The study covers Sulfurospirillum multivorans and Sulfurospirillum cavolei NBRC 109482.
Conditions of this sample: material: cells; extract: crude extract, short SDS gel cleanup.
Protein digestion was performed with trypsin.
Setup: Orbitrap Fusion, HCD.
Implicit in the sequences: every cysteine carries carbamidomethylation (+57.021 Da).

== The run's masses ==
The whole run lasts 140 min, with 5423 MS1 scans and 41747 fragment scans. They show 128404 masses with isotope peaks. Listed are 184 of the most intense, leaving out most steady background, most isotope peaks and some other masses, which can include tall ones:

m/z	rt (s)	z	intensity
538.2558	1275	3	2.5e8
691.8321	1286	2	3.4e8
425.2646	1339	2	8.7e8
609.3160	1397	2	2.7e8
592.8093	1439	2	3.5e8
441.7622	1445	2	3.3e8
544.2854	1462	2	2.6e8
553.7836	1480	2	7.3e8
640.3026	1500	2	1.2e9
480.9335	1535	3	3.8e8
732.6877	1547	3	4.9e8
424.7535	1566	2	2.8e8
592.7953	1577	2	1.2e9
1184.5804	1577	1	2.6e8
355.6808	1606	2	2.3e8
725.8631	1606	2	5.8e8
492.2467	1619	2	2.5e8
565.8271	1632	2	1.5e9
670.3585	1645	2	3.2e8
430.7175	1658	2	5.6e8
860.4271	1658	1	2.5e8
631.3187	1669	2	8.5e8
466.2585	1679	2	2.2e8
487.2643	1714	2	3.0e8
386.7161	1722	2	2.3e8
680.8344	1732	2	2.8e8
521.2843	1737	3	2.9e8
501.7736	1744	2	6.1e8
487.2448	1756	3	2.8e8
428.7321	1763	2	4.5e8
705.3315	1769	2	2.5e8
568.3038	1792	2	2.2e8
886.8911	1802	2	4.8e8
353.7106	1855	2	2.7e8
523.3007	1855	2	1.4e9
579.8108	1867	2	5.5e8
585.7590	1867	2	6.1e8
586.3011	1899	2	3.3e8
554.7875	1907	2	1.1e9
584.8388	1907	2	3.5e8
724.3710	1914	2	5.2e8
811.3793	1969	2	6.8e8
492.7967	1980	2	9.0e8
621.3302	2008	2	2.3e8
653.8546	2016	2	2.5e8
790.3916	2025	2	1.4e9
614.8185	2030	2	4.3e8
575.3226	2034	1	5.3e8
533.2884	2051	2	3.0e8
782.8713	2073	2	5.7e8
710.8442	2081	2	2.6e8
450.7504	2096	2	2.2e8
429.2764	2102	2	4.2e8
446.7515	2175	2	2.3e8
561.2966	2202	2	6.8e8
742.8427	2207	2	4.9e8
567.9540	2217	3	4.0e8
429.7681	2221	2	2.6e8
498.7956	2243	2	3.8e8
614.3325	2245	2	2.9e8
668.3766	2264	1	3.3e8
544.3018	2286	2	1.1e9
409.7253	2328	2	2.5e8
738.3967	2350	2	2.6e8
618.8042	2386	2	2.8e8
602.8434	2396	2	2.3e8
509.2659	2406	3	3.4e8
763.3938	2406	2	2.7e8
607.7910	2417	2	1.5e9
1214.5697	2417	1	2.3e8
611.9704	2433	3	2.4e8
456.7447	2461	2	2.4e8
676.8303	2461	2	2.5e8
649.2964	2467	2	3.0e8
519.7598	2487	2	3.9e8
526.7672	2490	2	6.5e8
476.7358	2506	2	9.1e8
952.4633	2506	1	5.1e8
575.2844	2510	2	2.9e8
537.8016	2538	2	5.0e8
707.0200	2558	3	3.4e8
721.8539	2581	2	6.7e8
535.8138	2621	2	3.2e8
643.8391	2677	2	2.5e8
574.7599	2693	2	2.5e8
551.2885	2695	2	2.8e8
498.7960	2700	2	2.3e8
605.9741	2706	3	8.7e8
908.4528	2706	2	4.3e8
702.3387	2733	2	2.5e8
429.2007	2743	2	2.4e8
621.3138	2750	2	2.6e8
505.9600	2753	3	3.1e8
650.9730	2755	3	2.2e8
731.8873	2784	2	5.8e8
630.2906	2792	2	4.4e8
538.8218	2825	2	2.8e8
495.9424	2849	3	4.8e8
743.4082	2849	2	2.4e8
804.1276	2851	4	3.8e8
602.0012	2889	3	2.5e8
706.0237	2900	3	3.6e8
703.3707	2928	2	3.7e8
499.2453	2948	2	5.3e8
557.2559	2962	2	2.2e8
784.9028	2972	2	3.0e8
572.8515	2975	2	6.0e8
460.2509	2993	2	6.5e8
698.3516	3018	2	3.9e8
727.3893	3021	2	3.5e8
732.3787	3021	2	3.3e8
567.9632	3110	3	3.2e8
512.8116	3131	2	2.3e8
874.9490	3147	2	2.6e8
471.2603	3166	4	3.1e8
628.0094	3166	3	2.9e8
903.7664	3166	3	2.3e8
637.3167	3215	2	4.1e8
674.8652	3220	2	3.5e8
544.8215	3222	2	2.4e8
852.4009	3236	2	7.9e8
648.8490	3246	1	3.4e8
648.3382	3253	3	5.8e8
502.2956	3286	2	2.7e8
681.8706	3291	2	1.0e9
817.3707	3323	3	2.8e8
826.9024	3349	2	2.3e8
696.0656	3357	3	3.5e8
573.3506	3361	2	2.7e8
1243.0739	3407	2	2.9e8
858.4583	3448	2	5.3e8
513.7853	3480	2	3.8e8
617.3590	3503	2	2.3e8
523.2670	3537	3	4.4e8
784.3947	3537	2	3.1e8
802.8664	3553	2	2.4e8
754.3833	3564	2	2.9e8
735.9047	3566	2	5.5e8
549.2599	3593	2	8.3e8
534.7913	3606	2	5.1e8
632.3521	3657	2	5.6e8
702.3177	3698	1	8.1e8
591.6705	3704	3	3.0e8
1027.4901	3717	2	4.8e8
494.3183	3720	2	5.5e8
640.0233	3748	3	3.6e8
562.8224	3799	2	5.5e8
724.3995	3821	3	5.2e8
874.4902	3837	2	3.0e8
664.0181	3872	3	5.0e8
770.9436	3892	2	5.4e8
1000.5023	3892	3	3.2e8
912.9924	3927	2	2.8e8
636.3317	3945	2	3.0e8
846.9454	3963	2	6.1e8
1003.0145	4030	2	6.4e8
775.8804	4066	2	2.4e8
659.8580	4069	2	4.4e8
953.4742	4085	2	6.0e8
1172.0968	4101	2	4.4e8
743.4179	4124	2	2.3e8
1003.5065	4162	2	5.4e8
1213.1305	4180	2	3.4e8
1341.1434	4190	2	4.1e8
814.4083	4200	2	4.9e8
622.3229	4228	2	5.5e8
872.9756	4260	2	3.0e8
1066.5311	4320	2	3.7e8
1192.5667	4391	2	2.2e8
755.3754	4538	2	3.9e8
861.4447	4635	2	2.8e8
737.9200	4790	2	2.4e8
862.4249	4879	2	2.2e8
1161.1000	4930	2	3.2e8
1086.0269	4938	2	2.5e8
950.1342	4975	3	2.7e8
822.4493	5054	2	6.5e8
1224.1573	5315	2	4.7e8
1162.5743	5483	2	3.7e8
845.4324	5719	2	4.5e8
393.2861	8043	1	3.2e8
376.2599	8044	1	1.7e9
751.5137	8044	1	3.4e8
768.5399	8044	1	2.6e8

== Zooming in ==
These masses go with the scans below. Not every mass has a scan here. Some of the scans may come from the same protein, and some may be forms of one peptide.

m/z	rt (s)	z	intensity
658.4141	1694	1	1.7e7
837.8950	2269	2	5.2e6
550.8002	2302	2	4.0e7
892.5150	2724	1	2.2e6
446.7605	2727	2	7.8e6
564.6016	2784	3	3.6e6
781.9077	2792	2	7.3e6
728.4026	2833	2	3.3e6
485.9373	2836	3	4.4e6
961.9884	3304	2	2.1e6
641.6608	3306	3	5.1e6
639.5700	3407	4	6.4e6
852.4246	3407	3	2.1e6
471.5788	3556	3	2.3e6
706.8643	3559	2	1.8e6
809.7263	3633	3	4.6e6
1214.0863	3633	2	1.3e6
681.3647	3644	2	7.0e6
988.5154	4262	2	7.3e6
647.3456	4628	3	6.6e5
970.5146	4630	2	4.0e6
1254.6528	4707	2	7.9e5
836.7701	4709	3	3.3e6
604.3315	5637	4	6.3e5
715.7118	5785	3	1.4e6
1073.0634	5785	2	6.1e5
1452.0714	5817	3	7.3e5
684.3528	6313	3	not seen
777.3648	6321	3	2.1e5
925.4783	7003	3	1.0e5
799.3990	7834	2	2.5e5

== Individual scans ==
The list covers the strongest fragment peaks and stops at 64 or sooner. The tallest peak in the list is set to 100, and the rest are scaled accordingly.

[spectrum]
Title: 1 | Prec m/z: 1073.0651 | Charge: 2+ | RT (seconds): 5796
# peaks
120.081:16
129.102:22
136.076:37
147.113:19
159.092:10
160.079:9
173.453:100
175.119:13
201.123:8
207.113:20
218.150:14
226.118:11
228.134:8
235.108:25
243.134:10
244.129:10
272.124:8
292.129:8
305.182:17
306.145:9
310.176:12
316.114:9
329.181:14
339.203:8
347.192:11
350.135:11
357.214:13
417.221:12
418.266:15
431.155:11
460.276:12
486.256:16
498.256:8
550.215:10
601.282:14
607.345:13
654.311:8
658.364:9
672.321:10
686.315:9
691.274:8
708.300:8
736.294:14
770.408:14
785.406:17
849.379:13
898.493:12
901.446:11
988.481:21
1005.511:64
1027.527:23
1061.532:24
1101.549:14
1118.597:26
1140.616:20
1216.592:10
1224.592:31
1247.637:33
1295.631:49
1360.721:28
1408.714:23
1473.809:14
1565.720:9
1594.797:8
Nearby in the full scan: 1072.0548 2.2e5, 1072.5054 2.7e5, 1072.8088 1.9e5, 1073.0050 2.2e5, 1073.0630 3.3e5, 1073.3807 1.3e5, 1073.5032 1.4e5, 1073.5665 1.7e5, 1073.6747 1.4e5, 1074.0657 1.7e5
Possible peptides: {"DKLEDALLEIPEMMVIGTK": "99%"}
Fragment annotation: 1005.511 y9; 1247.637 y11; 1360.721 y12; 1118.597 y10; 1027.527 b9; 129.102 y1-H2O; 988.481 y9-NH3; 1140.616 b10; 147.113 y1; 305.182 y3; 785.406 b7; 486.256 b4; 418.266 y4; 601.282 b5; 1473.809 y13; 357.214 b3; 898.493 b8; 226.118 b2-H2O; 244.129 b2; 672.321 b6; 316.114 int EDA; 339.203 b3-H2O; 654.311 b6-H2O

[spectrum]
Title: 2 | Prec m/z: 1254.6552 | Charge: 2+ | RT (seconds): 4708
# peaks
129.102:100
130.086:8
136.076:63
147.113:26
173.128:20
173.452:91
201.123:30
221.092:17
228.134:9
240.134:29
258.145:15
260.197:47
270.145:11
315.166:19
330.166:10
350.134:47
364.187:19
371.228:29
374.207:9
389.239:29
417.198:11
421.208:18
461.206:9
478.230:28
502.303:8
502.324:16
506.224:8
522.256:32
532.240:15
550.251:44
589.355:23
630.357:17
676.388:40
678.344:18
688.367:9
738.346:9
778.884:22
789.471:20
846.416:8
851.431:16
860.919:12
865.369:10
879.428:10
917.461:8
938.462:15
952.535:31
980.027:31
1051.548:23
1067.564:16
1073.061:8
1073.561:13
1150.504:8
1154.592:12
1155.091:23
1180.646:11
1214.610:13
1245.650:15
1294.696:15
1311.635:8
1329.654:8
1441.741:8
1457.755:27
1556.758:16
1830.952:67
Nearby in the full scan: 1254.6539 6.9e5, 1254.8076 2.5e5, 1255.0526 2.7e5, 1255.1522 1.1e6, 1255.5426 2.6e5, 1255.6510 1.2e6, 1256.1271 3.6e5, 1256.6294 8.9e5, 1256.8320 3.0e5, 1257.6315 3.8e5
Possible peptides: {"SLYGEKPYLYNLDYLSSIEIK": "99%"}
Fragment annotation: 129.102 y1-H2O; 1830.952 y15; 136.076 immonium Y; 260.197 y2; 350.134 int YGE; 550.251 b5; 676.388 y6; 522.256 a5; 980.027 y16++; 952.535 y8; 201.123 b2; 389.239 y3; 240.134 int EK-H2O; 371.228 y3-H2O; 478.230 int YGEK; 1457.755 y12; 147.113 y1; 1155.091 y19++ M+1; 589.355 y5; 1051.548 b9; 778.884 b13++; 173.128 a2; 789.471 y7; 364.187 b3; 315.166 int GEK; 421.208 b4; 678.344 b6; 221.092 int YG; 502.324 y4; 1067.564 y9; 1556.758 b13; 258.145 int EK; 532.240 b5-H2O; 1294.696 y11; 1245.650 prec-H2O++; 938.462 b8; 1073.561 y18++ M+1; 1214.610 b10; 1154.592 y19++; 1180.646 y10; 417.198 int SSIE; 330.166 int SIE; 228.134 int NL; 374.207 int PYL; 1073.061 y18++; 1441.741 b12; 1311.635 b11-NH3; 506.224 int YNLD; 130.086 y1-NH3; 502.303 int KPYL

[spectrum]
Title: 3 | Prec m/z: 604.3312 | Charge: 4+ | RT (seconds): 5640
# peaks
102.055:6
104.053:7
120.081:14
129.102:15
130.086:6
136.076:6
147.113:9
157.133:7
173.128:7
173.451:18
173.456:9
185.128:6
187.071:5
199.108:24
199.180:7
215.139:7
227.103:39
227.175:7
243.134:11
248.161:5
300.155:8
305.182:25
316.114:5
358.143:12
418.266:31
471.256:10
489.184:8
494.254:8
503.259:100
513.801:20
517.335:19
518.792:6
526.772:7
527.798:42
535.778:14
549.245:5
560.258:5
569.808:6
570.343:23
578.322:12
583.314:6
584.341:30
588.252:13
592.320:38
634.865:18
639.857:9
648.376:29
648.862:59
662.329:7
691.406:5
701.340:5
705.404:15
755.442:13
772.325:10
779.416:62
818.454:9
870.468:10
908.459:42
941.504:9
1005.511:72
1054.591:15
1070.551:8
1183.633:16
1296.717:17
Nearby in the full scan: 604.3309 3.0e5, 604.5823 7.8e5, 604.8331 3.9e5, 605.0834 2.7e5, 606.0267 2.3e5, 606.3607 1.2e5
Against scan 1, this peptide measures about 269.18 Da heavier. Shared peaks include scan 1's y1, y3, y4 and y9. Shifted by that mass: that scan's b4 to 755.442 (b6 here), b5 to 870.468 (b7 here), b6 to 941.504 (b8 here), b7 to 1054.591 (b9 here), b9 to 1296.717 (b11 here).
Possible peptides: {"LRDKLEDALLEIPEMMVIGTK": "99%"}
Fragment annotation: 503.259 y9++; 1005.511 y9; 779.416 y7; 648.862 b11++; 527.798 b9++; 908.459 y8; 227.103 int PE; 418.266 y4; 584.341 b10++; 648.376 y6; 305.182 y3; 199.108 int PE-CO; 517.335 y5; 1296.717 b11; 1054.591 b9; 129.102 y1-H2O; 705.404 b12++; 755.442 b6; 588.252 int PEMMV; 358.143 int PEM; 243.134 int LE; 870.468 b7; 471.256 b8++; 818.454 b14++; 147.113 y1; 639.857 b11-H2O++; 941.504 b8; 300.155 int DAL; 489.184 int PEMM; 494.254 y9-H2O++; 157.133 int AL-CO; 104.053 immonium M; 199.180 int LL-CO; 215.139 int LE-CO; 227.175 int LL; 102.055 immonium E; 518.792 b9-H2O++; 185.128 int AL; 130.086 y1-NH3; 187.071 int DA; 316.114 int EDA; 248.161 y2; 701.340 int PEMMVI

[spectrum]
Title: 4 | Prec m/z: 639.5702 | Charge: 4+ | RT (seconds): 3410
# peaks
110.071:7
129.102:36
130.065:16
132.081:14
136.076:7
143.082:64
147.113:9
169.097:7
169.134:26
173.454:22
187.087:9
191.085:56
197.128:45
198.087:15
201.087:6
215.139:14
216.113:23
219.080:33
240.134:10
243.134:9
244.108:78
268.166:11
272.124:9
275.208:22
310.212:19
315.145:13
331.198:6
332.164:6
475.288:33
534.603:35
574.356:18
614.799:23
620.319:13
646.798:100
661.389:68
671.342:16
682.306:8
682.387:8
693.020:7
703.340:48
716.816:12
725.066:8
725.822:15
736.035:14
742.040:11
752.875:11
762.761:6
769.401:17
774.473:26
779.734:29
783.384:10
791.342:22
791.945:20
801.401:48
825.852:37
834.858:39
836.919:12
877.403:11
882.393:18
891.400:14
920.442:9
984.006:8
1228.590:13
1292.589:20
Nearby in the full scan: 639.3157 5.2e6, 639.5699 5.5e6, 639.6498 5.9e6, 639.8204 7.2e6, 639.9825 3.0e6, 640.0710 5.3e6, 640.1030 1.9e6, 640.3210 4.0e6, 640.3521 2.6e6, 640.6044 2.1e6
Possible peptides: {"SMLEQFHNLHDNDSLLSVAEKK": "99%"}
Fragment annotation: 661.389 y6; 191.085 a2; 834.858 b14++; 825.852 b14-H2O++; 129.102 y1-H2O; 219.080 b2; 475.288 y4; 779.734 y20+++; 774.473 y7; 275.208 y2; 791.342 b13++; 882.393 b15-H2O++; 574.356 y5; 891.400 b15++; 742.040 y19+++; 147.113 y1; 984.006 y17++; 110.071 immonium H; 331.198 y6++; 332.164 b3
Likely co-fragmented peptide: GWAPVLPM(ox)QHYSMGGIR [z=3] - 244.108 b2; 315.145 b3; 620.319 y6; 783.384 y7; 920.442 y8; 1292.589 y11

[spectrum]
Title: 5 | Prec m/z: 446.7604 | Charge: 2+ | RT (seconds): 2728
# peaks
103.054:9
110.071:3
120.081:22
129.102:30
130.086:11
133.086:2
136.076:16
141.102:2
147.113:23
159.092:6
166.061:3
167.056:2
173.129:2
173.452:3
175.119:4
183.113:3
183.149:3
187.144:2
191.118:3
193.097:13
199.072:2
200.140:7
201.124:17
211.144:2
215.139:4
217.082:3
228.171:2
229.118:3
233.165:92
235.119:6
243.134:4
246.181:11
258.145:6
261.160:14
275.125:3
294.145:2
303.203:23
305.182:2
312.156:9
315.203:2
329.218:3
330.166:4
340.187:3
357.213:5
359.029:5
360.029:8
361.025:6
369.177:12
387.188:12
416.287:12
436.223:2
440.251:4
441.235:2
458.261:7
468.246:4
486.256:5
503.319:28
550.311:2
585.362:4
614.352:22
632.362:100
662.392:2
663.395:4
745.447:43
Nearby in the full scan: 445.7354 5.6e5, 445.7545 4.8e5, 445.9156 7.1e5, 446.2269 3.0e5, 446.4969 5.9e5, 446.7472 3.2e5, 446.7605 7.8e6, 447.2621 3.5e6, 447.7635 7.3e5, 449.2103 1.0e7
Possible peptides: {"FLESLGVK": "99%"}
Fragment annotation: 632.362 y6; 233.165 a2; 745.447 y7; 129.102 y1-H2O; 503.319 y5; 147.113 y1; 303.203 y3; 120.081 immonium F; 614.352 y6-H2O; 201.124 int SL; 261.160 b2; 387.188 int ESLG; 416.287 y4; 130.086 y1-NH3; 246.181 y2; 312.156 int LES-H2O; 258.145 int SLG; 357.213 int SLGV; 243.134 int LE; 215.139 int LE-CO; 330.166 int LES; 183.113 int SL-H2O; 217.082 int ES; 199.072 int ES-H2O; 173.129 int SL-CO; 228.171 y2-H2O

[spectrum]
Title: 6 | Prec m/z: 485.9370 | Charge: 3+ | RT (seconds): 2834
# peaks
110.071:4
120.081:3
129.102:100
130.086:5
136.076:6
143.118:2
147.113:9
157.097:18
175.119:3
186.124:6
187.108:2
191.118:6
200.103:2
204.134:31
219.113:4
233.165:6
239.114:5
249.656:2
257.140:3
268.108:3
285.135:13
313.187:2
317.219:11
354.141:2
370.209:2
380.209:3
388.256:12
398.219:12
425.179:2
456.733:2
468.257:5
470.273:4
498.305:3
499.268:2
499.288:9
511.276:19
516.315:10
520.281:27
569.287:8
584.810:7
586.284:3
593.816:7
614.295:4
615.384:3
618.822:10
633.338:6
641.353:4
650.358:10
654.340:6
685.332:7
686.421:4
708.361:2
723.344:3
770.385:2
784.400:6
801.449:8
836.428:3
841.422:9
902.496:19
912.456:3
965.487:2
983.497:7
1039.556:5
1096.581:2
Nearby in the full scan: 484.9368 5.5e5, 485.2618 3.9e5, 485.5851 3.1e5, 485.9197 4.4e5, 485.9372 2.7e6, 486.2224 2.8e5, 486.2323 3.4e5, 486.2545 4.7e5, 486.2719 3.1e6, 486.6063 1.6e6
Possible peptides: {"GVLFHTDAVQAIGK": "99%"}
Fragment annotation: 129.102 a2; 204.134 y2; 520.281 y10++; 902.496 y9; 511.276 y10-H2O++; 157.097 b2; 285.135 int FH; 388.256 y4; 398.219 int LFH; 317.219 y3; 650.358 y12++; 516.315 y5; 499.288 y5-NH3; 147.113 y1; 841.422 b8; 801.449 y8; 593.816 y11++; 584.810 y11-H2O++; 186.124 y2-H2O; 1039.556 y10; 239.114 int HT; 130.086 y1-NH3; 641.353 y12-H2O++; 686.421 y7; 110.071 immonium H; 615.384 y6; 120.081 immonium F; 257.140 int FH-CO; 370.209 int AVQA; 187.108 y2-NH3; 770.385 b7; 313.187 int QAI; 354.141 int HTD; 200.103 int QA; 425.179 int HTDA; 499.268 int LFHT

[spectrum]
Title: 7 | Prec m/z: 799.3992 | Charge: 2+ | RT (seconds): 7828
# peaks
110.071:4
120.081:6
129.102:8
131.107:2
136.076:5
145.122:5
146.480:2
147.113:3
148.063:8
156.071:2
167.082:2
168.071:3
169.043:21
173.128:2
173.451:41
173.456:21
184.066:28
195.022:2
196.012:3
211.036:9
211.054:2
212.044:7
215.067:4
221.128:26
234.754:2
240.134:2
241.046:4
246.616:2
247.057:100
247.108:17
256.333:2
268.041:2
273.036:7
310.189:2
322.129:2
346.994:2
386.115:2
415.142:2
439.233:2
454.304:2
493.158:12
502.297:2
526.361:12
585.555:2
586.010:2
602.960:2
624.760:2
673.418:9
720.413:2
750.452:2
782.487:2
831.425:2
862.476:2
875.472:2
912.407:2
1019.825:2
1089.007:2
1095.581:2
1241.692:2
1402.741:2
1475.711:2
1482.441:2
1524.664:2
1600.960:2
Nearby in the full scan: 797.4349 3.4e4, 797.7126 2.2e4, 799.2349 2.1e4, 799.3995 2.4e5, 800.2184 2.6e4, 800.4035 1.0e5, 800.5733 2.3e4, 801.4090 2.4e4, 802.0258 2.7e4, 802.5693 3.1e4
Possible peptides: no reliable match

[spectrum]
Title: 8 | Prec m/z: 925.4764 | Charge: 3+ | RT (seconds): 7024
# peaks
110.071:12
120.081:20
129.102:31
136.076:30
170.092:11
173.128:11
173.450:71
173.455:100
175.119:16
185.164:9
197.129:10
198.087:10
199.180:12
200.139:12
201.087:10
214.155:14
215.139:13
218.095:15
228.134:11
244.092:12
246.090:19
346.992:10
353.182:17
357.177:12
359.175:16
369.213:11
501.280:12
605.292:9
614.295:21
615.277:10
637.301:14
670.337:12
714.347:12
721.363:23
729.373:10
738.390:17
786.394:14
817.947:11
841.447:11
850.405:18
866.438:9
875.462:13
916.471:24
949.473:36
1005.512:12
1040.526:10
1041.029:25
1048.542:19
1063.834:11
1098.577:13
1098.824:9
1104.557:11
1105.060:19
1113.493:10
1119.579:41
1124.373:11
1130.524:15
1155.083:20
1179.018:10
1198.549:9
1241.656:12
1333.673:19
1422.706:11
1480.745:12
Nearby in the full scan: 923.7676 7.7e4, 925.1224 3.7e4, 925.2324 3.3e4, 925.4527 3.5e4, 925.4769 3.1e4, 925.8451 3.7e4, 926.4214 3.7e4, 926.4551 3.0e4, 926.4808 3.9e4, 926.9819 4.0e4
Possible peptides: no peptide assigned

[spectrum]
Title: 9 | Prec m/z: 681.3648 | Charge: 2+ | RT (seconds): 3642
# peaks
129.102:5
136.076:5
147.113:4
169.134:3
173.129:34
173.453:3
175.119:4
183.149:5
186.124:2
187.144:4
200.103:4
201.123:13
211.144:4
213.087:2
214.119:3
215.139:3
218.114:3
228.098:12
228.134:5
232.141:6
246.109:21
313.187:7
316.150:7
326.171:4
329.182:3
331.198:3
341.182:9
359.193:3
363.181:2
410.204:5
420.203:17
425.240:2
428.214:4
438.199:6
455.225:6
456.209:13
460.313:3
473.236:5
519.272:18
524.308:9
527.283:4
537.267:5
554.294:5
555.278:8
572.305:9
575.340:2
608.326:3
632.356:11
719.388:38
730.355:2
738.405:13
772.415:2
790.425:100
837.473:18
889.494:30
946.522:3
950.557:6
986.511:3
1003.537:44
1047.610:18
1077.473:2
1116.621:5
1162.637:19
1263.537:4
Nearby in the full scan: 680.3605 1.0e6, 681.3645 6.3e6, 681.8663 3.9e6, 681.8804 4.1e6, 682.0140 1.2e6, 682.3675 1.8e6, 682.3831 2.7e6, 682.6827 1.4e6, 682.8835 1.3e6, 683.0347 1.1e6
Possible peptides: {"SGTLNVASIVGMGR": "99%"}
Fragment annotation: 790.425 y8; 1003.537 y10; 719.388 y7; 889.494 y9; 246.109 b3; 519.272 y5; 420.203 y4; 456.209 b5-NH3; 228.098 b3-H2O; 632.356 y6; 572.305 b6; 341.182 b4-H2O; 555.278 b6-NH3; 455.225 b5-H2O; 232.141 y2; 228.134 int LN; 473.236 b5; 1116.621 y11; 554.294 b6-H2O; 175.119 y1; 187.144 int TL-CO; 215.139 int TL; 359.193 b4; 331.198 a4; 214.119 int NV; 218.114 a3; 986.511 y10-NH3; 329.182 int TLN; 363.181 y3; 772.415 y8-H2O; 186.124 int NV-CO
Likely co-fragmented peptide: TVDPIVYDLTVK [z=2] - 147.113 y1; 201.123 b2; 316.150 b3; 460.313 y4; 575.340 y5; 738.405 y6; 837.473 y7; 950.557 y8; 1047.610 y9; 1162.637 y10

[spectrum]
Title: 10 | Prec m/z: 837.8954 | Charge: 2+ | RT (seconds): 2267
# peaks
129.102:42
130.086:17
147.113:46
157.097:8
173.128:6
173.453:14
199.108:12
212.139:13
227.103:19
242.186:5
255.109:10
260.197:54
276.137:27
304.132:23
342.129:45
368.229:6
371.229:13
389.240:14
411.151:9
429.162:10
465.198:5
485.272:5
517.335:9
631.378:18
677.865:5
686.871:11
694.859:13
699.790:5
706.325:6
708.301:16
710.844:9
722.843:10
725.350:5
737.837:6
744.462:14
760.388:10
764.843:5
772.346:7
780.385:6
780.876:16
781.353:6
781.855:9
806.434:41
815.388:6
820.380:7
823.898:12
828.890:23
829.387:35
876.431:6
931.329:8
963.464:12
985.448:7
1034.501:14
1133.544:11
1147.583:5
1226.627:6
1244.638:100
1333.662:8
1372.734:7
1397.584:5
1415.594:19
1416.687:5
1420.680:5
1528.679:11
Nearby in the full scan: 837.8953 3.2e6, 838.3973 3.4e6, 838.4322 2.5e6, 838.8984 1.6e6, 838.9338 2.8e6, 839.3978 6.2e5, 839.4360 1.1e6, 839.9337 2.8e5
Possible peptides: no reliable match
A peptide near this m/z would explain some peaks: GVM(ox)KPIASGLSEDDLK [z=2] - 147.113 y1; 157.097 b2; 260.197 y2; 304.132 b3; 706.325 y6; 876.431 y8; 963.464 y9; 1034.501 y10; 1147.583 y11; 1244.638 y12; 1372.734 y13

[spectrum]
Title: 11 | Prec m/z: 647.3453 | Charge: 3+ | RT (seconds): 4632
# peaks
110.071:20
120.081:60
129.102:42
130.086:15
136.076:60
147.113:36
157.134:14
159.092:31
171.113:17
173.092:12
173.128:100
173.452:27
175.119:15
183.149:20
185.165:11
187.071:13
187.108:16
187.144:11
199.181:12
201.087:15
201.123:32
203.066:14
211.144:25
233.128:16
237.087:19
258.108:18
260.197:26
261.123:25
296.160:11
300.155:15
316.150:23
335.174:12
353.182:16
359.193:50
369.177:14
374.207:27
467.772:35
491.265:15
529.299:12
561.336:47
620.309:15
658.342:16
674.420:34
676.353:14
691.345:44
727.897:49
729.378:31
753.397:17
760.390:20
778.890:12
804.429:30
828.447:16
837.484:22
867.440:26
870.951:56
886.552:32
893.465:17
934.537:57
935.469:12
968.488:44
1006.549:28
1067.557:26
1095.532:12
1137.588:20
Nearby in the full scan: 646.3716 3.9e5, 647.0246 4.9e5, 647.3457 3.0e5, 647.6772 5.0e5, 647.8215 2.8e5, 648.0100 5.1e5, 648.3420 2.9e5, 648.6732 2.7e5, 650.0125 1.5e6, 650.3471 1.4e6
Possible peptides: {"SDLAPLYIVTNGCYIIK": "99%"}
Fragment annotation: 136.076 immonium Y; 968.488 y8; 129.102 y1-H2O; 147.113 y1; 804.429 y14-NH3++; 374.207 int PLY; 1067.557 y9; 260.197 y2; 867.440 y7; 316.150 b3; 760.390 b7; 753.397 y6; 300.155 int DLA; 130.086 y1-NH3; 203.066 b2; 369.177 b4-H2O; 187.144 y3++

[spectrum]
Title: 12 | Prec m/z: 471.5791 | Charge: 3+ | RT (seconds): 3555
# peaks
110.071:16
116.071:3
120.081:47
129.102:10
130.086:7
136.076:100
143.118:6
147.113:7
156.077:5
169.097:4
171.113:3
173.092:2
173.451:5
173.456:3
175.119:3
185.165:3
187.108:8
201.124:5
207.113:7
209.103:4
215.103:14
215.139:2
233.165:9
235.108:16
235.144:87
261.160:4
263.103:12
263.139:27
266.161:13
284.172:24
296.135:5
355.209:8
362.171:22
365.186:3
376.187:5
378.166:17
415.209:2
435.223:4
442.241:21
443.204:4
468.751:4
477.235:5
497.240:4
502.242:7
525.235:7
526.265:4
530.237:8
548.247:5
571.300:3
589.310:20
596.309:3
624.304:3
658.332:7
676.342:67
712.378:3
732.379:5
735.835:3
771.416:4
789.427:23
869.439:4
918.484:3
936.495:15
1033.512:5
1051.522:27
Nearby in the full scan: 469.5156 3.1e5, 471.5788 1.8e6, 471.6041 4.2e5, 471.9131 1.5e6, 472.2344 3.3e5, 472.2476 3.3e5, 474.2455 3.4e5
Possible peptides: {"VYVDFLSFSAHK": "99%"}
Fragment annotation: 136.076 immonium Y; 235.144 a2; 676.342 y6; 120.081 immonium F; 1051.522 y9; 263.139 b2; 284.172 y2; 789.427 y7; 362.171 int VDF; 442.241 y4; 589.310 y5; 378.166 int YVD; 110.071 immonium H; 235.108 int SF; 936.495 y8; 215.103 int VD; 266.161 y2-H2O; 263.103 int DF; 129.102 y1-H2O; 233.165 int FL-CO; 355.209 y3; 187.108 int VD-CO; 130.086 y1-NH3; 207.113 int SF-CO; 525.235 int YVDF; 147.113 y1; 658.332 y6-H2O; 477.235 b4; 376.187 int DFL; 296.135 int SAH; 201.124 int LS; 1033.512 y9-H2O; 209.103 int AH; 526.265 y9++; 435.223 int LSFS; 771.416 y7-H2O; 261.160 int FL; 443.204 int FSAH; 468.751 y8++; 918.484 y8-H2O; 596.309 a5; 624.304 b5; 571.300 y5-H2O

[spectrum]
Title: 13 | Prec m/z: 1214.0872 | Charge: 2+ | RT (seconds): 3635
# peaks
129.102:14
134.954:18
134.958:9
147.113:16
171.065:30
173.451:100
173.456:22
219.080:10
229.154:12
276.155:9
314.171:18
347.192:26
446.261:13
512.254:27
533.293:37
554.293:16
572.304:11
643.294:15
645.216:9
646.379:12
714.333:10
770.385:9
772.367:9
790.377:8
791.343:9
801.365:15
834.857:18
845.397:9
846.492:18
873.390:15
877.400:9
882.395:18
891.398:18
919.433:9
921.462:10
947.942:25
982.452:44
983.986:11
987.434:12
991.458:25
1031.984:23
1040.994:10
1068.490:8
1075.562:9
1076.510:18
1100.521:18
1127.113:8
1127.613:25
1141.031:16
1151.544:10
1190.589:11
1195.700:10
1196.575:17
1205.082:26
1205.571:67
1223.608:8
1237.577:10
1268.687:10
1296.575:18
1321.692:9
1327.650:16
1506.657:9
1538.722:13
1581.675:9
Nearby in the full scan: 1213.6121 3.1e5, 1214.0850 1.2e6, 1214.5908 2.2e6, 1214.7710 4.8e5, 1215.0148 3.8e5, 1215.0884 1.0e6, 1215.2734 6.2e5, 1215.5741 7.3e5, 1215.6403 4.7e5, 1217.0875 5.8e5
Against scan 4, the neutral mass is about 128.09 Da lighter. The peaks in common include scan 4's b2, b13++, b14++, b15++ and y1. Shifted by that mass: scan 4's y4 to 347.192 (y3 here), y5 to 446.261 (y4 here), y6 to 533.293 (y5 here), y7 to 646.379 (y6 here).
Possible peptides: {"SMLEQFHNLHDNDSLLSVAEK": "99%"}
Fragment annotation: 1205.571 prec-NH3++; 982.452 b17-H2O++; 533.293 y5; 347.192 y3; 1205.082 prec-H2O++; 947.942 b16++; 991.458 b17++; 1031.984 b18-H2O++; 834.857 b14++; 846.492 y8; 891.398 b15++; 1100.521 b9; 1076.510 b19++; 882.395 b15-H2O++; 1141.031 b20++; 1327.650 y12; 147.113 y1; 873.390 b7; 129.102 y1-H2O; 446.261 y4; 987.434 b8; 646.379 y6; 1190.589 y11; 983.986 y17++; 1040.994 b18++; 1237.577 b10; 219.080 b2; 791.343 b13++; 276.155 y2; 845.397 a7; 1581.675 b13; 1075.562 y10

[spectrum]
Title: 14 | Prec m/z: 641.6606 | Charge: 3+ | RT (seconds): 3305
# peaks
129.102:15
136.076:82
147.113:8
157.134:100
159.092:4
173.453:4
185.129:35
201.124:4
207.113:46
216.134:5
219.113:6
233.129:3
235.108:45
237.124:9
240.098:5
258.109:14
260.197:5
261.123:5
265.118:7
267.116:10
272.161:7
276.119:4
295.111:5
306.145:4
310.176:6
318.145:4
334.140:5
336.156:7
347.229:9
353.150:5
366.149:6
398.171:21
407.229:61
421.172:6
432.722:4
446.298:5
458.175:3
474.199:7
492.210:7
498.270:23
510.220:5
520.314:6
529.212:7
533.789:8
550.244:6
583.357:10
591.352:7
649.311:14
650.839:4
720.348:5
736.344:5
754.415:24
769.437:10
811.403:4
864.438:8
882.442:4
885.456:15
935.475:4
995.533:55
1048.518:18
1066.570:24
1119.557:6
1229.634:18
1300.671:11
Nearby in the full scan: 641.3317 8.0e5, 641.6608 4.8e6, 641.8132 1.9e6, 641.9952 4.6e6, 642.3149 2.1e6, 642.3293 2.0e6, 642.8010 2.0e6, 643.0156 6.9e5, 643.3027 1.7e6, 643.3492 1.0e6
Possible peptides: {"AISSTYAYAPEWHVSKL": "99%"}
Fragment annotation: 157.134 a2; 136.076 immonium Y; 995.533 y8; 185.129 b2; 1066.570 y9; 498.270 y8++; 1229.634 y10; 258.109 int SST-H2O; 649.311 int PEWHV; 1300.671 y11; 583.357 y5; 769.437 y6; 347.229 y3; 237.124 int TY-CO; 533.789 y9++; 265.118 int TY; 336.156 int TYA; 272.161 b3; 550.244 int PEWH; 446.298 y4; 260.197 y2; 216.134 int SK; 736.344 int PEWHVS; 306.145 int AYA; 318.145 int TYA-H2O; 201.124 int IS; 650.839 y11++; 159.092 immonium W; 276.119 int SST
Likely co-fragmented peptide: YAYMYAIPYK [z=2] - 147.113 y1; 235.108 b2; 310.176 y2; 398.171 b3; 407.229 y3; 520.314 y4; 529.212 b4; 591.352 y5; 754.415 y6; 885.456 y7; 1048.518 y8; 1119.557 y9

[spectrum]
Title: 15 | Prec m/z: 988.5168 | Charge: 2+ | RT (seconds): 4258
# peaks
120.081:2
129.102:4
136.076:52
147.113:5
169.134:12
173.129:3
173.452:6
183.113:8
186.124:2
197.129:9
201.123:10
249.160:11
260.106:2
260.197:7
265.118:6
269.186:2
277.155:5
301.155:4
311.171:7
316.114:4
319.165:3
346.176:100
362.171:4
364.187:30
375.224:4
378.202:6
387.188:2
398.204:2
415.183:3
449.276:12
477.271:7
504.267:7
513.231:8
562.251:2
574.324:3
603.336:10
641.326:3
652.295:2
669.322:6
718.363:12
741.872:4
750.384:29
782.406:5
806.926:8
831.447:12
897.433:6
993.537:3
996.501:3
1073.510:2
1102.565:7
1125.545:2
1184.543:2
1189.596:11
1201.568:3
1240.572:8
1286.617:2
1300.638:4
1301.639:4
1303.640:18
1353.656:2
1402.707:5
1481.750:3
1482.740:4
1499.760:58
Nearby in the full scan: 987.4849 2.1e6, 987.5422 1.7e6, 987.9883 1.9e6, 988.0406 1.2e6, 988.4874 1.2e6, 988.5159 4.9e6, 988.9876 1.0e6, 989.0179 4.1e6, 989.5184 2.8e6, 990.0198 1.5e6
Possible peptides: {"VTYLPVNSDGVIDVEDLK": "99%"}
Fragment annotation: 346.176 b3-H2O; 1499.760 y14; 136.076 immonium Y; 364.187 b3; 750.384 y14++; 1303.640 y12; 831.447 y7; 449.276 a4; 169.134 int PV-CO; 718.363 y6; 1189.596 y11; 249.160 int YL-CO; 201.123 b2; 603.336 y5; 197.129 int PV; 806.926 y15++; 513.231 int PVNSD; 183.113 b2-H2O; 477.271 b4; 260.197 y2; 504.267 y4; 1102.565 y10; 311.171 int PVN; 378.202 int TYL; 265.118 int TY; 1402.707 y13; 147.113 y1; 277.155 int YL; 375.224 y3; 129.102 y1-H2O; 1482.740 y14-NH3; 741.872 y14-NH3++; 173.129 a2; 1481.750 y14-H2O; 574.324 b5; 398.204 int PVNS; 1286.617 y12-NH3

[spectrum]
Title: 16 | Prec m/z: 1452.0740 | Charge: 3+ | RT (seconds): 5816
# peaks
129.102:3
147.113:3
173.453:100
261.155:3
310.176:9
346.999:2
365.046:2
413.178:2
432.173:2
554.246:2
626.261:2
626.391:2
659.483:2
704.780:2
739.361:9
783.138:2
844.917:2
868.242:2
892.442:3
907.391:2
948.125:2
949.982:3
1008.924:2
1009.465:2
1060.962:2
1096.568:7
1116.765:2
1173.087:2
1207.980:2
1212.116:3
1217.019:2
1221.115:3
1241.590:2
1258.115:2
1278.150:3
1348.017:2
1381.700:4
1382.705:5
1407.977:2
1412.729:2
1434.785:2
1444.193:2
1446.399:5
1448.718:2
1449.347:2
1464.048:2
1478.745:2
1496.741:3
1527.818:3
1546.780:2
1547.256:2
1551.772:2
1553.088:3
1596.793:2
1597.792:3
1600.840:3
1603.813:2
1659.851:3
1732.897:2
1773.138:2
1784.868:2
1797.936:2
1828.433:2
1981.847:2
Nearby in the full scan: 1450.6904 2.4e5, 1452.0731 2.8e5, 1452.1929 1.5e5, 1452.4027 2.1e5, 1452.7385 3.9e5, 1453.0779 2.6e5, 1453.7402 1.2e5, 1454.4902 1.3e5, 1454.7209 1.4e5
Possible peptides: {"VNTNTYTEIILHSISNISQDTILWTN(deam)PTSPFIGKEDYK": "50%", "VNTNTYTEIILHSISNISQDTILWTNPTSPFIGKEDYK selected as M+1": "30%"}
Deamidation and a 13C precursor both add about 1 Da.
Fragment annotation under the best match: 310.176 y2; 739.361 y6; 1096.568 y9; 1382.705 b12-NH3; 1446.399 prec-NH3+++; 1381.700 y12; 892.442 y15++; 1496.741 y13; 129.102 y1-H2O; 147.113 y1; 1659.851 y29++; 1597.792 y14; 1221.115 y21++; 1173.087 b21++; 554.246 y4; 1546.780 y27++; 1828.433 b33-NH3++; 432.173 int SQDT

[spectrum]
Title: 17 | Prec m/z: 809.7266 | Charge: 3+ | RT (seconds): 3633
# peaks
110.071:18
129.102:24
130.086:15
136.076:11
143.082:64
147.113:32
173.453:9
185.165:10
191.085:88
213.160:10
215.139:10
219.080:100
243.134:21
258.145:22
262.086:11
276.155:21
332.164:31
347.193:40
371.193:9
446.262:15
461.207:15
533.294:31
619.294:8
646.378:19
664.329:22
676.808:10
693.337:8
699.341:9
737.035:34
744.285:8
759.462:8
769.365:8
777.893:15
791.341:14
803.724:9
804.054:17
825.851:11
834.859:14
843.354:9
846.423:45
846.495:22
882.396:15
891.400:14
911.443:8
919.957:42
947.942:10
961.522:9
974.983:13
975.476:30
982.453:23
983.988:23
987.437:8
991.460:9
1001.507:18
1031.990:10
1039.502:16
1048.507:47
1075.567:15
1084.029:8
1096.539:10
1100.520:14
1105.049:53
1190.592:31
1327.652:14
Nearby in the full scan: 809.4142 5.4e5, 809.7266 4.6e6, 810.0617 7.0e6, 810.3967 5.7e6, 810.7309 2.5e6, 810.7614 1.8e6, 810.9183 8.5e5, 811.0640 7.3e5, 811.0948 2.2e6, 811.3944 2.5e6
Same neutral mass as scan 13, at another charge and at about the same time. The peaks in common include that scan's y4, y5, y6, y8, y10, y11, y12 and y17++.
Possible peptides: {"SMLEQFHNLHDNDSLLSVAEK": "99%"}
Fragment annotation: 219.080 b2; 191.085 a2; 1105.049 y19++; 1048.507 y18++; 846.423 y15++; 919.957 y16++; 347.193 y3; 737.035 y19+++; 147.113 y1; 1190.592 y11; 533.294 y5; 332.164 b3; 975.476 y17-NH3++; 129.102 y1-H2O; 982.453 b17-H2O++; 983.988 y17++; 258.145 y2-H2O; 846.495 y8; 664.329 y12++; 276.155 y2; 243.134 int LE; 646.378 y6; 110.071 immonium H; 804.054 prec-NH3+++; 1039.502 y18-H2O++; 461.207 b4; 777.893 y14++; 1075.567 y10; 130.086 y1-NH3; 446.262 y4; 882.396 b15-H2O++; 1100.520 b9; 891.400 b15++; 1327.652 y12; 834.859 b14++; 791.341 b13++; 974.983 y17-H2O++; 825.851 b14-H2O++; 1096.539 y19-NH3++; 1031.990 b18-H2O++; 215.139 int LE-CO; 676.808 b11++; 947.942 b16++; 803.724 prec-H2O+++; 699.341 y18+++; 371.193 int LEQ; 961.522 y9; 991.460 b17++; 619.294 b10++; 759.462 y7; 987.437 b8; 911.443 y16-NH3++

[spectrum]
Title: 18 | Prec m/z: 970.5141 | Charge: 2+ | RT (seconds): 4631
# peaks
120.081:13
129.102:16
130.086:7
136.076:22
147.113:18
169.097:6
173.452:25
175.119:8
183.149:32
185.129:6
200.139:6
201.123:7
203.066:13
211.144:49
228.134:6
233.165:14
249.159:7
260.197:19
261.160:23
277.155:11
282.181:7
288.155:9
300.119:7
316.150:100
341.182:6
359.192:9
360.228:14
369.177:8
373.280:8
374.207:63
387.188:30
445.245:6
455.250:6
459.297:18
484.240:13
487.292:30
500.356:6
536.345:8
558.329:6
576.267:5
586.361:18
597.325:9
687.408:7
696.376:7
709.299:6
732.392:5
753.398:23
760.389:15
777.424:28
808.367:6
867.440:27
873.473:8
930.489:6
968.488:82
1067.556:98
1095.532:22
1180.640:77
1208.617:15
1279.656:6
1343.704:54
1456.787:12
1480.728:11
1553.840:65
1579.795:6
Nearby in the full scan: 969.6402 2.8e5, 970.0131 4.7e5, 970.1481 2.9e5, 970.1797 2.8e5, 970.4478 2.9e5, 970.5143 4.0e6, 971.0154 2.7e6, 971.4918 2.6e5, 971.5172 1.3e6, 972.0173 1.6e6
Same neutral mass as scan 11, at another charge and at about the same time. Recurring here: scan 11's b3, b7, y1, y2, y6, y7, y8 and y9.
Possible peptides: {"SDLAPLYIVTNGCYIIK": "99%"}
Fragment annotation: 316.150 b3; 1067.556 y9; 968.488 y8; 1180.640 y10; 1553.840 y13; 374.207 int PLY; 1343.704 y11; 211.144 int PL; 183.149 int PL-CO; 387.188 b4; 487.292 int PLYI; 777.424 y13++; 867.440 y7; 753.398 y6; 136.076 immonium Y; 260.197 y2; 586.361 int PLYIV; 147.113 y1; 129.102 y1-H2O; 760.389 b7; 203.066 b2; 484.240 b5; 1456.787 y12; 277.155 int LY; 597.325 b6; 359.192 a4; 288.155 a3; 373.280 y3; 536.345 y4; 369.177 b4-H2O; 873.473 b8; 201.123 int VT; 696.376 y5; 687.408 int PLYIVT; 249.159 int LY-CO; 282.181 int LAP; 130.086 y1-NH3; 169.097 int AP; 445.245 int APLY; 185.129 int LA; 732.392 a7

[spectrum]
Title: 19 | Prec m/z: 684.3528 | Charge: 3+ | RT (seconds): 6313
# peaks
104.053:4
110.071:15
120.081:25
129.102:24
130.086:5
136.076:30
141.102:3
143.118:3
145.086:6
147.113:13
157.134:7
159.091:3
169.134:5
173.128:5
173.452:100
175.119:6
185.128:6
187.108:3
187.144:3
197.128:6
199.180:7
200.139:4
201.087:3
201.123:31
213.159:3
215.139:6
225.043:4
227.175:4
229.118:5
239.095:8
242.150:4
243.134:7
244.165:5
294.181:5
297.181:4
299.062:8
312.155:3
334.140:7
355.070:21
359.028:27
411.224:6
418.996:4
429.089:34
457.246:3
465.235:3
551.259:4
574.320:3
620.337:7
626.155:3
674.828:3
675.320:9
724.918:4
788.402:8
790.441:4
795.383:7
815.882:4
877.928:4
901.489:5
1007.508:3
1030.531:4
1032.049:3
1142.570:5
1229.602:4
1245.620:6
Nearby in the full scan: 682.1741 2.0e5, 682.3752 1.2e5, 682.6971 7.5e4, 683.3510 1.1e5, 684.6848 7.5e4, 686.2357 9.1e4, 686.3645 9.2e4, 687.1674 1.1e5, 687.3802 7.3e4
Possible peptides: {"DISTYLISQELISMYFK": "99%"}
Fragment annotation: 201.123 a2; 136.076 immonium Y; 120.081 immonium F; 129.102 y1-H2O; 147.113 y1; 675.320 y5; 788.402 y6; 1245.620 y10; 130.086 y1-NH3; 294.181 y2; 229.118 b2; 901.489 y7; 104.053 immonium M; 1030.531 y8; 457.246 y3; 465.235 int ISTY

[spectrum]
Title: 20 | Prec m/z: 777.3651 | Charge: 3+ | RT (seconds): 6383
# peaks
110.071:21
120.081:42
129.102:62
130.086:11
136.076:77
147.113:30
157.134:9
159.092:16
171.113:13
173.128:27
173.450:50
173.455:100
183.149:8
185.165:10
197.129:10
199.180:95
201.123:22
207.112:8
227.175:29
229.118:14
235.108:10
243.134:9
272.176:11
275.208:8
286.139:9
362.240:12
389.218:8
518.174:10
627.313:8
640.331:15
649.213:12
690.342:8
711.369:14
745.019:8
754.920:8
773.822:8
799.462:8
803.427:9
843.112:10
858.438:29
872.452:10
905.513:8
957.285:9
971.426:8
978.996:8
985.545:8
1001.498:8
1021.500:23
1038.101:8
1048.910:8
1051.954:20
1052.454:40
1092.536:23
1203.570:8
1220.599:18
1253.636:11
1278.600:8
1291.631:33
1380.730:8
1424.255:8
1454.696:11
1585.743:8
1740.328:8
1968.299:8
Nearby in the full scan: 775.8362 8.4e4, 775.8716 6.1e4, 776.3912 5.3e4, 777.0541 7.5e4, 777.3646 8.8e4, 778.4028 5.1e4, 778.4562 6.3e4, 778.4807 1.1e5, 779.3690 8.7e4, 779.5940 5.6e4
Possible peptides: none found

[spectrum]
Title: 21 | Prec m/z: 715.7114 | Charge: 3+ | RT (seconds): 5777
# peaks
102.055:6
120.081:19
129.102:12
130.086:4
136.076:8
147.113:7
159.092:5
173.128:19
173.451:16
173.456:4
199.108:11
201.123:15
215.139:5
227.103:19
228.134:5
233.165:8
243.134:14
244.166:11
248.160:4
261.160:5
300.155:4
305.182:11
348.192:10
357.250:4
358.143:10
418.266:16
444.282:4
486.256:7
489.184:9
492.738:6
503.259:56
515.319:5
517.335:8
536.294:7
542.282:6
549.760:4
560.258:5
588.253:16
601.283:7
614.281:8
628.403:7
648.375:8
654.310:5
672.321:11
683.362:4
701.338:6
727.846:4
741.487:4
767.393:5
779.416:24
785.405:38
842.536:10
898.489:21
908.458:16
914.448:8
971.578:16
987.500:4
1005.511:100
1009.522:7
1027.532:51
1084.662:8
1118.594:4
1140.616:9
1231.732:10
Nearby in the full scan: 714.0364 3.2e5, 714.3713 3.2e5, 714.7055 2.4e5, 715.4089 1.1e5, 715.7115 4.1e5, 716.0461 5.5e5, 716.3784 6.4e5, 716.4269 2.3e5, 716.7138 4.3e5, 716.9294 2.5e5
Same neutral mass as scan 1, at another charge and at about the same time. Shared peaks include scan 1's b8, b9, b10, y1, y3, y4, y9 and y10.
Possible peptides: {"DKLEDALLEIPEMMVIGTK": "99%"}
Fragment annotation: 1005.511 y9; 503.259 y9++; 1027.532 b9; 785.405 b7; 779.416 y7; 898.489 b8; 227.103 b2-NH3; 418.266 y4; 908.458 y8; 588.253 int PEMMV; 201.123 y4-NH3++; 243.134 int LE; 129.102 y1-H2O; 672.321 b6; 305.182 y3; 358.143 int PEM; 1140.616 b10; 489.184 int PEMM; 648.375 y6; 517.335 y5; 1009.522 b9-H2O; 147.113 y1; 486.256 b4; 601.283 b5; 701.338 int PEMMVI; 102.055 immonium E; 215.139 int LE-CO; 767.393 b7-H2O; 654.310 b6-H2O; 248.160 y2; 1118.594 y10; 130.086 y1-NH3; 300.155 int DAL; 987.500 y9-H2O

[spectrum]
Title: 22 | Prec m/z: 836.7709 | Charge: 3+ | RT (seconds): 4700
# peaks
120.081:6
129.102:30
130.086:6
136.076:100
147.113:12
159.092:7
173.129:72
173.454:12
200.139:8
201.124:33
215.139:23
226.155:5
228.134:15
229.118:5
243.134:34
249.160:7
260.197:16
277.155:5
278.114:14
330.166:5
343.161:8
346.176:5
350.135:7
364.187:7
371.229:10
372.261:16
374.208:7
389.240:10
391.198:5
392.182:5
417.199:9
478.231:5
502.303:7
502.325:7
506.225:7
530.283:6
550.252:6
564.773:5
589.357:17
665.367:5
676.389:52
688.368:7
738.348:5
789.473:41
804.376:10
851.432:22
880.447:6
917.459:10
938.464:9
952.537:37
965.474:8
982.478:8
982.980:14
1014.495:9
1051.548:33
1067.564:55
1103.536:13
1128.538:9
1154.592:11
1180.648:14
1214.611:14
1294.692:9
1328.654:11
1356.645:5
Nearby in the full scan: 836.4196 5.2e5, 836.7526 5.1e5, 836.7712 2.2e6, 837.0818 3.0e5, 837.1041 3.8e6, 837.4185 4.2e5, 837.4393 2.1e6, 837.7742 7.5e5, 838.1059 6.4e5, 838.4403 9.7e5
Same neutral mass as scan 2, at another charge and at about the same time. Recurring here: scan 2's y5, y6, y7, y8, y9, y10, y11 and y19++.
Possible peptides: {"SLYGEKPYLYNLDYLSSIEIK": "99%"}
Fragment annotation: 136.076 immonium Y; 173.129 a2; 1067.564 y9; 676.389 y6; 789.473 y7; 952.537 y8; 1051.548 b9; 201.124 b2; 129.102 y1-H2O; 589.357 y5; 260.197 y2; 228.134 int NL; 1180.648 y10; 278.114 int YN; 1214.611 b10; 147.113 y1; 1328.654 b11; 1154.592 y19++; 389.240 y3; 371.229 y3-H2O; 1294.692 y11; 417.199 int SSIE; 938.464 b8; 200.139 int NL-CO; 343.161 int NLD; 502.303 int KPYL; 502.325 y4; 350.135 int YGE; 249.160 int LY-CO; 506.225 int YNLD; 374.208 int PYL; 364.187 b3; 130.086 y1-NH3; 550.252 b5; 478.231 int YGEK; 392.182 int LDY; 226.155 int KP; 330.166 int SIE; 229.118 int LD; 277.155 int LY; 346.176 b3-H2O; 391.198 int LYN
Likely co-fragmented peptide: IEISTPEMNYLLWLSDDDPKK [z=3] - 243.134 b2; 372.261 y3; 804.376 y7; 917.459 y8; 1103.536 y9

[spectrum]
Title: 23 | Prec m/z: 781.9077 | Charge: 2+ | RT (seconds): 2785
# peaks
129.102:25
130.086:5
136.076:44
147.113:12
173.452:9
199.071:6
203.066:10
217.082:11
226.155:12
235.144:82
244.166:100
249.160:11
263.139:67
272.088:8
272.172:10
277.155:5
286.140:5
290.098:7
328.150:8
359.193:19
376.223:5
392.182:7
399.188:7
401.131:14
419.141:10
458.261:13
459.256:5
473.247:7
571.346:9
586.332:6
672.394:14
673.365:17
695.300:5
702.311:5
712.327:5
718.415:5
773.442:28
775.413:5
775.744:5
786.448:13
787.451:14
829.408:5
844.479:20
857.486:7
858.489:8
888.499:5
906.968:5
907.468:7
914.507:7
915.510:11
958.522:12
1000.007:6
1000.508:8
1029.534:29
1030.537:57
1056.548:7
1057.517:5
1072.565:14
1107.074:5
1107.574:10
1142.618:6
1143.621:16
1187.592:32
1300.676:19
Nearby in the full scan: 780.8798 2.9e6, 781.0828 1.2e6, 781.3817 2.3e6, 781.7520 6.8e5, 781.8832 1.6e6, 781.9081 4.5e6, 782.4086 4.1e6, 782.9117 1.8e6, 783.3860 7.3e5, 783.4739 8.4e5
Possible peptides: {"VYLDNNATTIVDPK": "99%"}
Fragment annotation: 244.166 y2; 235.144 a2; 263.139 b2; 136.076 immonium Y; 1187.592 y11; 773.442 y7; 129.102 y1-H2O; 844.479 y8; 1300.676 y12; 359.193 y3; 1072.565 y10; 672.394 y6; 458.261 y4; 958.522 y9; 147.113 y1; 226.155 y2-H2O; 249.160 int YL-CO; 571.346 y5; 392.182 int YLD; 702.311 b6-NH3; 376.223 b3; 277.155 int YL; 130.086 y1-NH3
Likely co-fragmented peptide: SDSELNGALSLSNPR [z=2] - 203.066 b2; 272.172 y2; 290.098 b3; 419.141 b4; 473.247 y4; 586.332 y5; 673.365 y6; 786.448 y7; 857.486 y8; 914.507 y9

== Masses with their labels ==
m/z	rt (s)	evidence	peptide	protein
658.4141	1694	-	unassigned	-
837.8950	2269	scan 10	unassigned	-
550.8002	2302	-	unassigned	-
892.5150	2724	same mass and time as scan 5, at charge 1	FLESLGVK	iscS
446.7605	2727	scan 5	FLESLGVK	iscS
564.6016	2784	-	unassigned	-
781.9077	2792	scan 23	VYLDNNATTIVDPK	iscS
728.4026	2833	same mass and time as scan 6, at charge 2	GVLFHTDAVQAIGK	iscS
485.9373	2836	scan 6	GVLFHTDAVQAIGK	iscS
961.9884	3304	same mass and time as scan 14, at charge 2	AISSTYAYAPEWHVSKL	iscS
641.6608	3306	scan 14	AISSTYAYAPEWHVSKL	iscS
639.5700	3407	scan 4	SMLEQFHNLHDNDSLLSVAEKK	Glycosyltransferase (A0AA86E3G5)
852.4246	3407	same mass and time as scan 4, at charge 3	SMLEQFHNLHDNDSLLSVAEKK	Glycosyltransferase (A0AA86E3G5)
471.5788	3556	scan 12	VYVDFLSFSAHK	iscS
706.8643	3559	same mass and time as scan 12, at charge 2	VYVDFLSFSAHK	iscS
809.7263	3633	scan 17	SMLEQFHNLHDNDSLLSVAEK	Glycosyltransferase (A0AA86E3G5)
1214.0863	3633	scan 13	SMLEQFHNLHDNDSLLSVAEK	Glycosyltransferase (A0AA86E3G5)
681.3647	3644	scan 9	SGTLNVASIVGMGR	iscS
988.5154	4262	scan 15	VTYLPVNSDGVIDVEDLK	iscS
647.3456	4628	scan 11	SDLAPLYIVTNGCYIIK	Glycosyltransferase (A0AA86E3G5)
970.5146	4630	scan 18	SDLAPLYIVTNGCYIIK	Glycosyltransferase (A0AA86E3G5)
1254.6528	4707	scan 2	SLYGEKPYLYNLDYLSSIEIK	Glycosyltransferase (A0AA86E3G5)
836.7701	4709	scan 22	SLYGEKPYLYNLDYLSSIEIK	Glycosyltransferase (A0AA86E3G5)
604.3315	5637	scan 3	LRDKLEDALLEIPEMMVIGTK	iscS
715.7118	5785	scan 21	DKLEDALLEIPEMMVIGTK	iscS
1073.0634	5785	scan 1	DKLEDALLEIPEMMVIGTK	iscS
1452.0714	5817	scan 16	VNTNTYTEIILHSISNISQDTILWTN(deam)PTSPFIGKEDYK (uncertain)	Glycosyltransferase (A0AA86E3G5), if the peptide is right
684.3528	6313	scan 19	DISTYLISQELISMYFK	Glycosyltransferase (A0AA86E3G5)
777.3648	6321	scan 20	unassigned	-
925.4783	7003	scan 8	unassigned	-
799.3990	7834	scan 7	unassigned	-

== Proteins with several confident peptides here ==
- Scans 1, 3, 5, 6, 9, 12, 14, 15, 21 and 23: 9 peptides of cysteine desulfurase (iscS, A0AA86AR46). These scans cover residues 3-16, 111-136, 172-185, 193-204, 237-250, 269-289 and 380-396 of its 396 residues.
- Scans 2, 4, 11, 13, 17, 18, 19 and 22: 5 peptides of Glycosyltransferase (SMUL_2555, A0AA86E3G5). These scans cover residues 108-129, 149-165 and 174-211 of its 216 residues. Scan 16 may belong here too.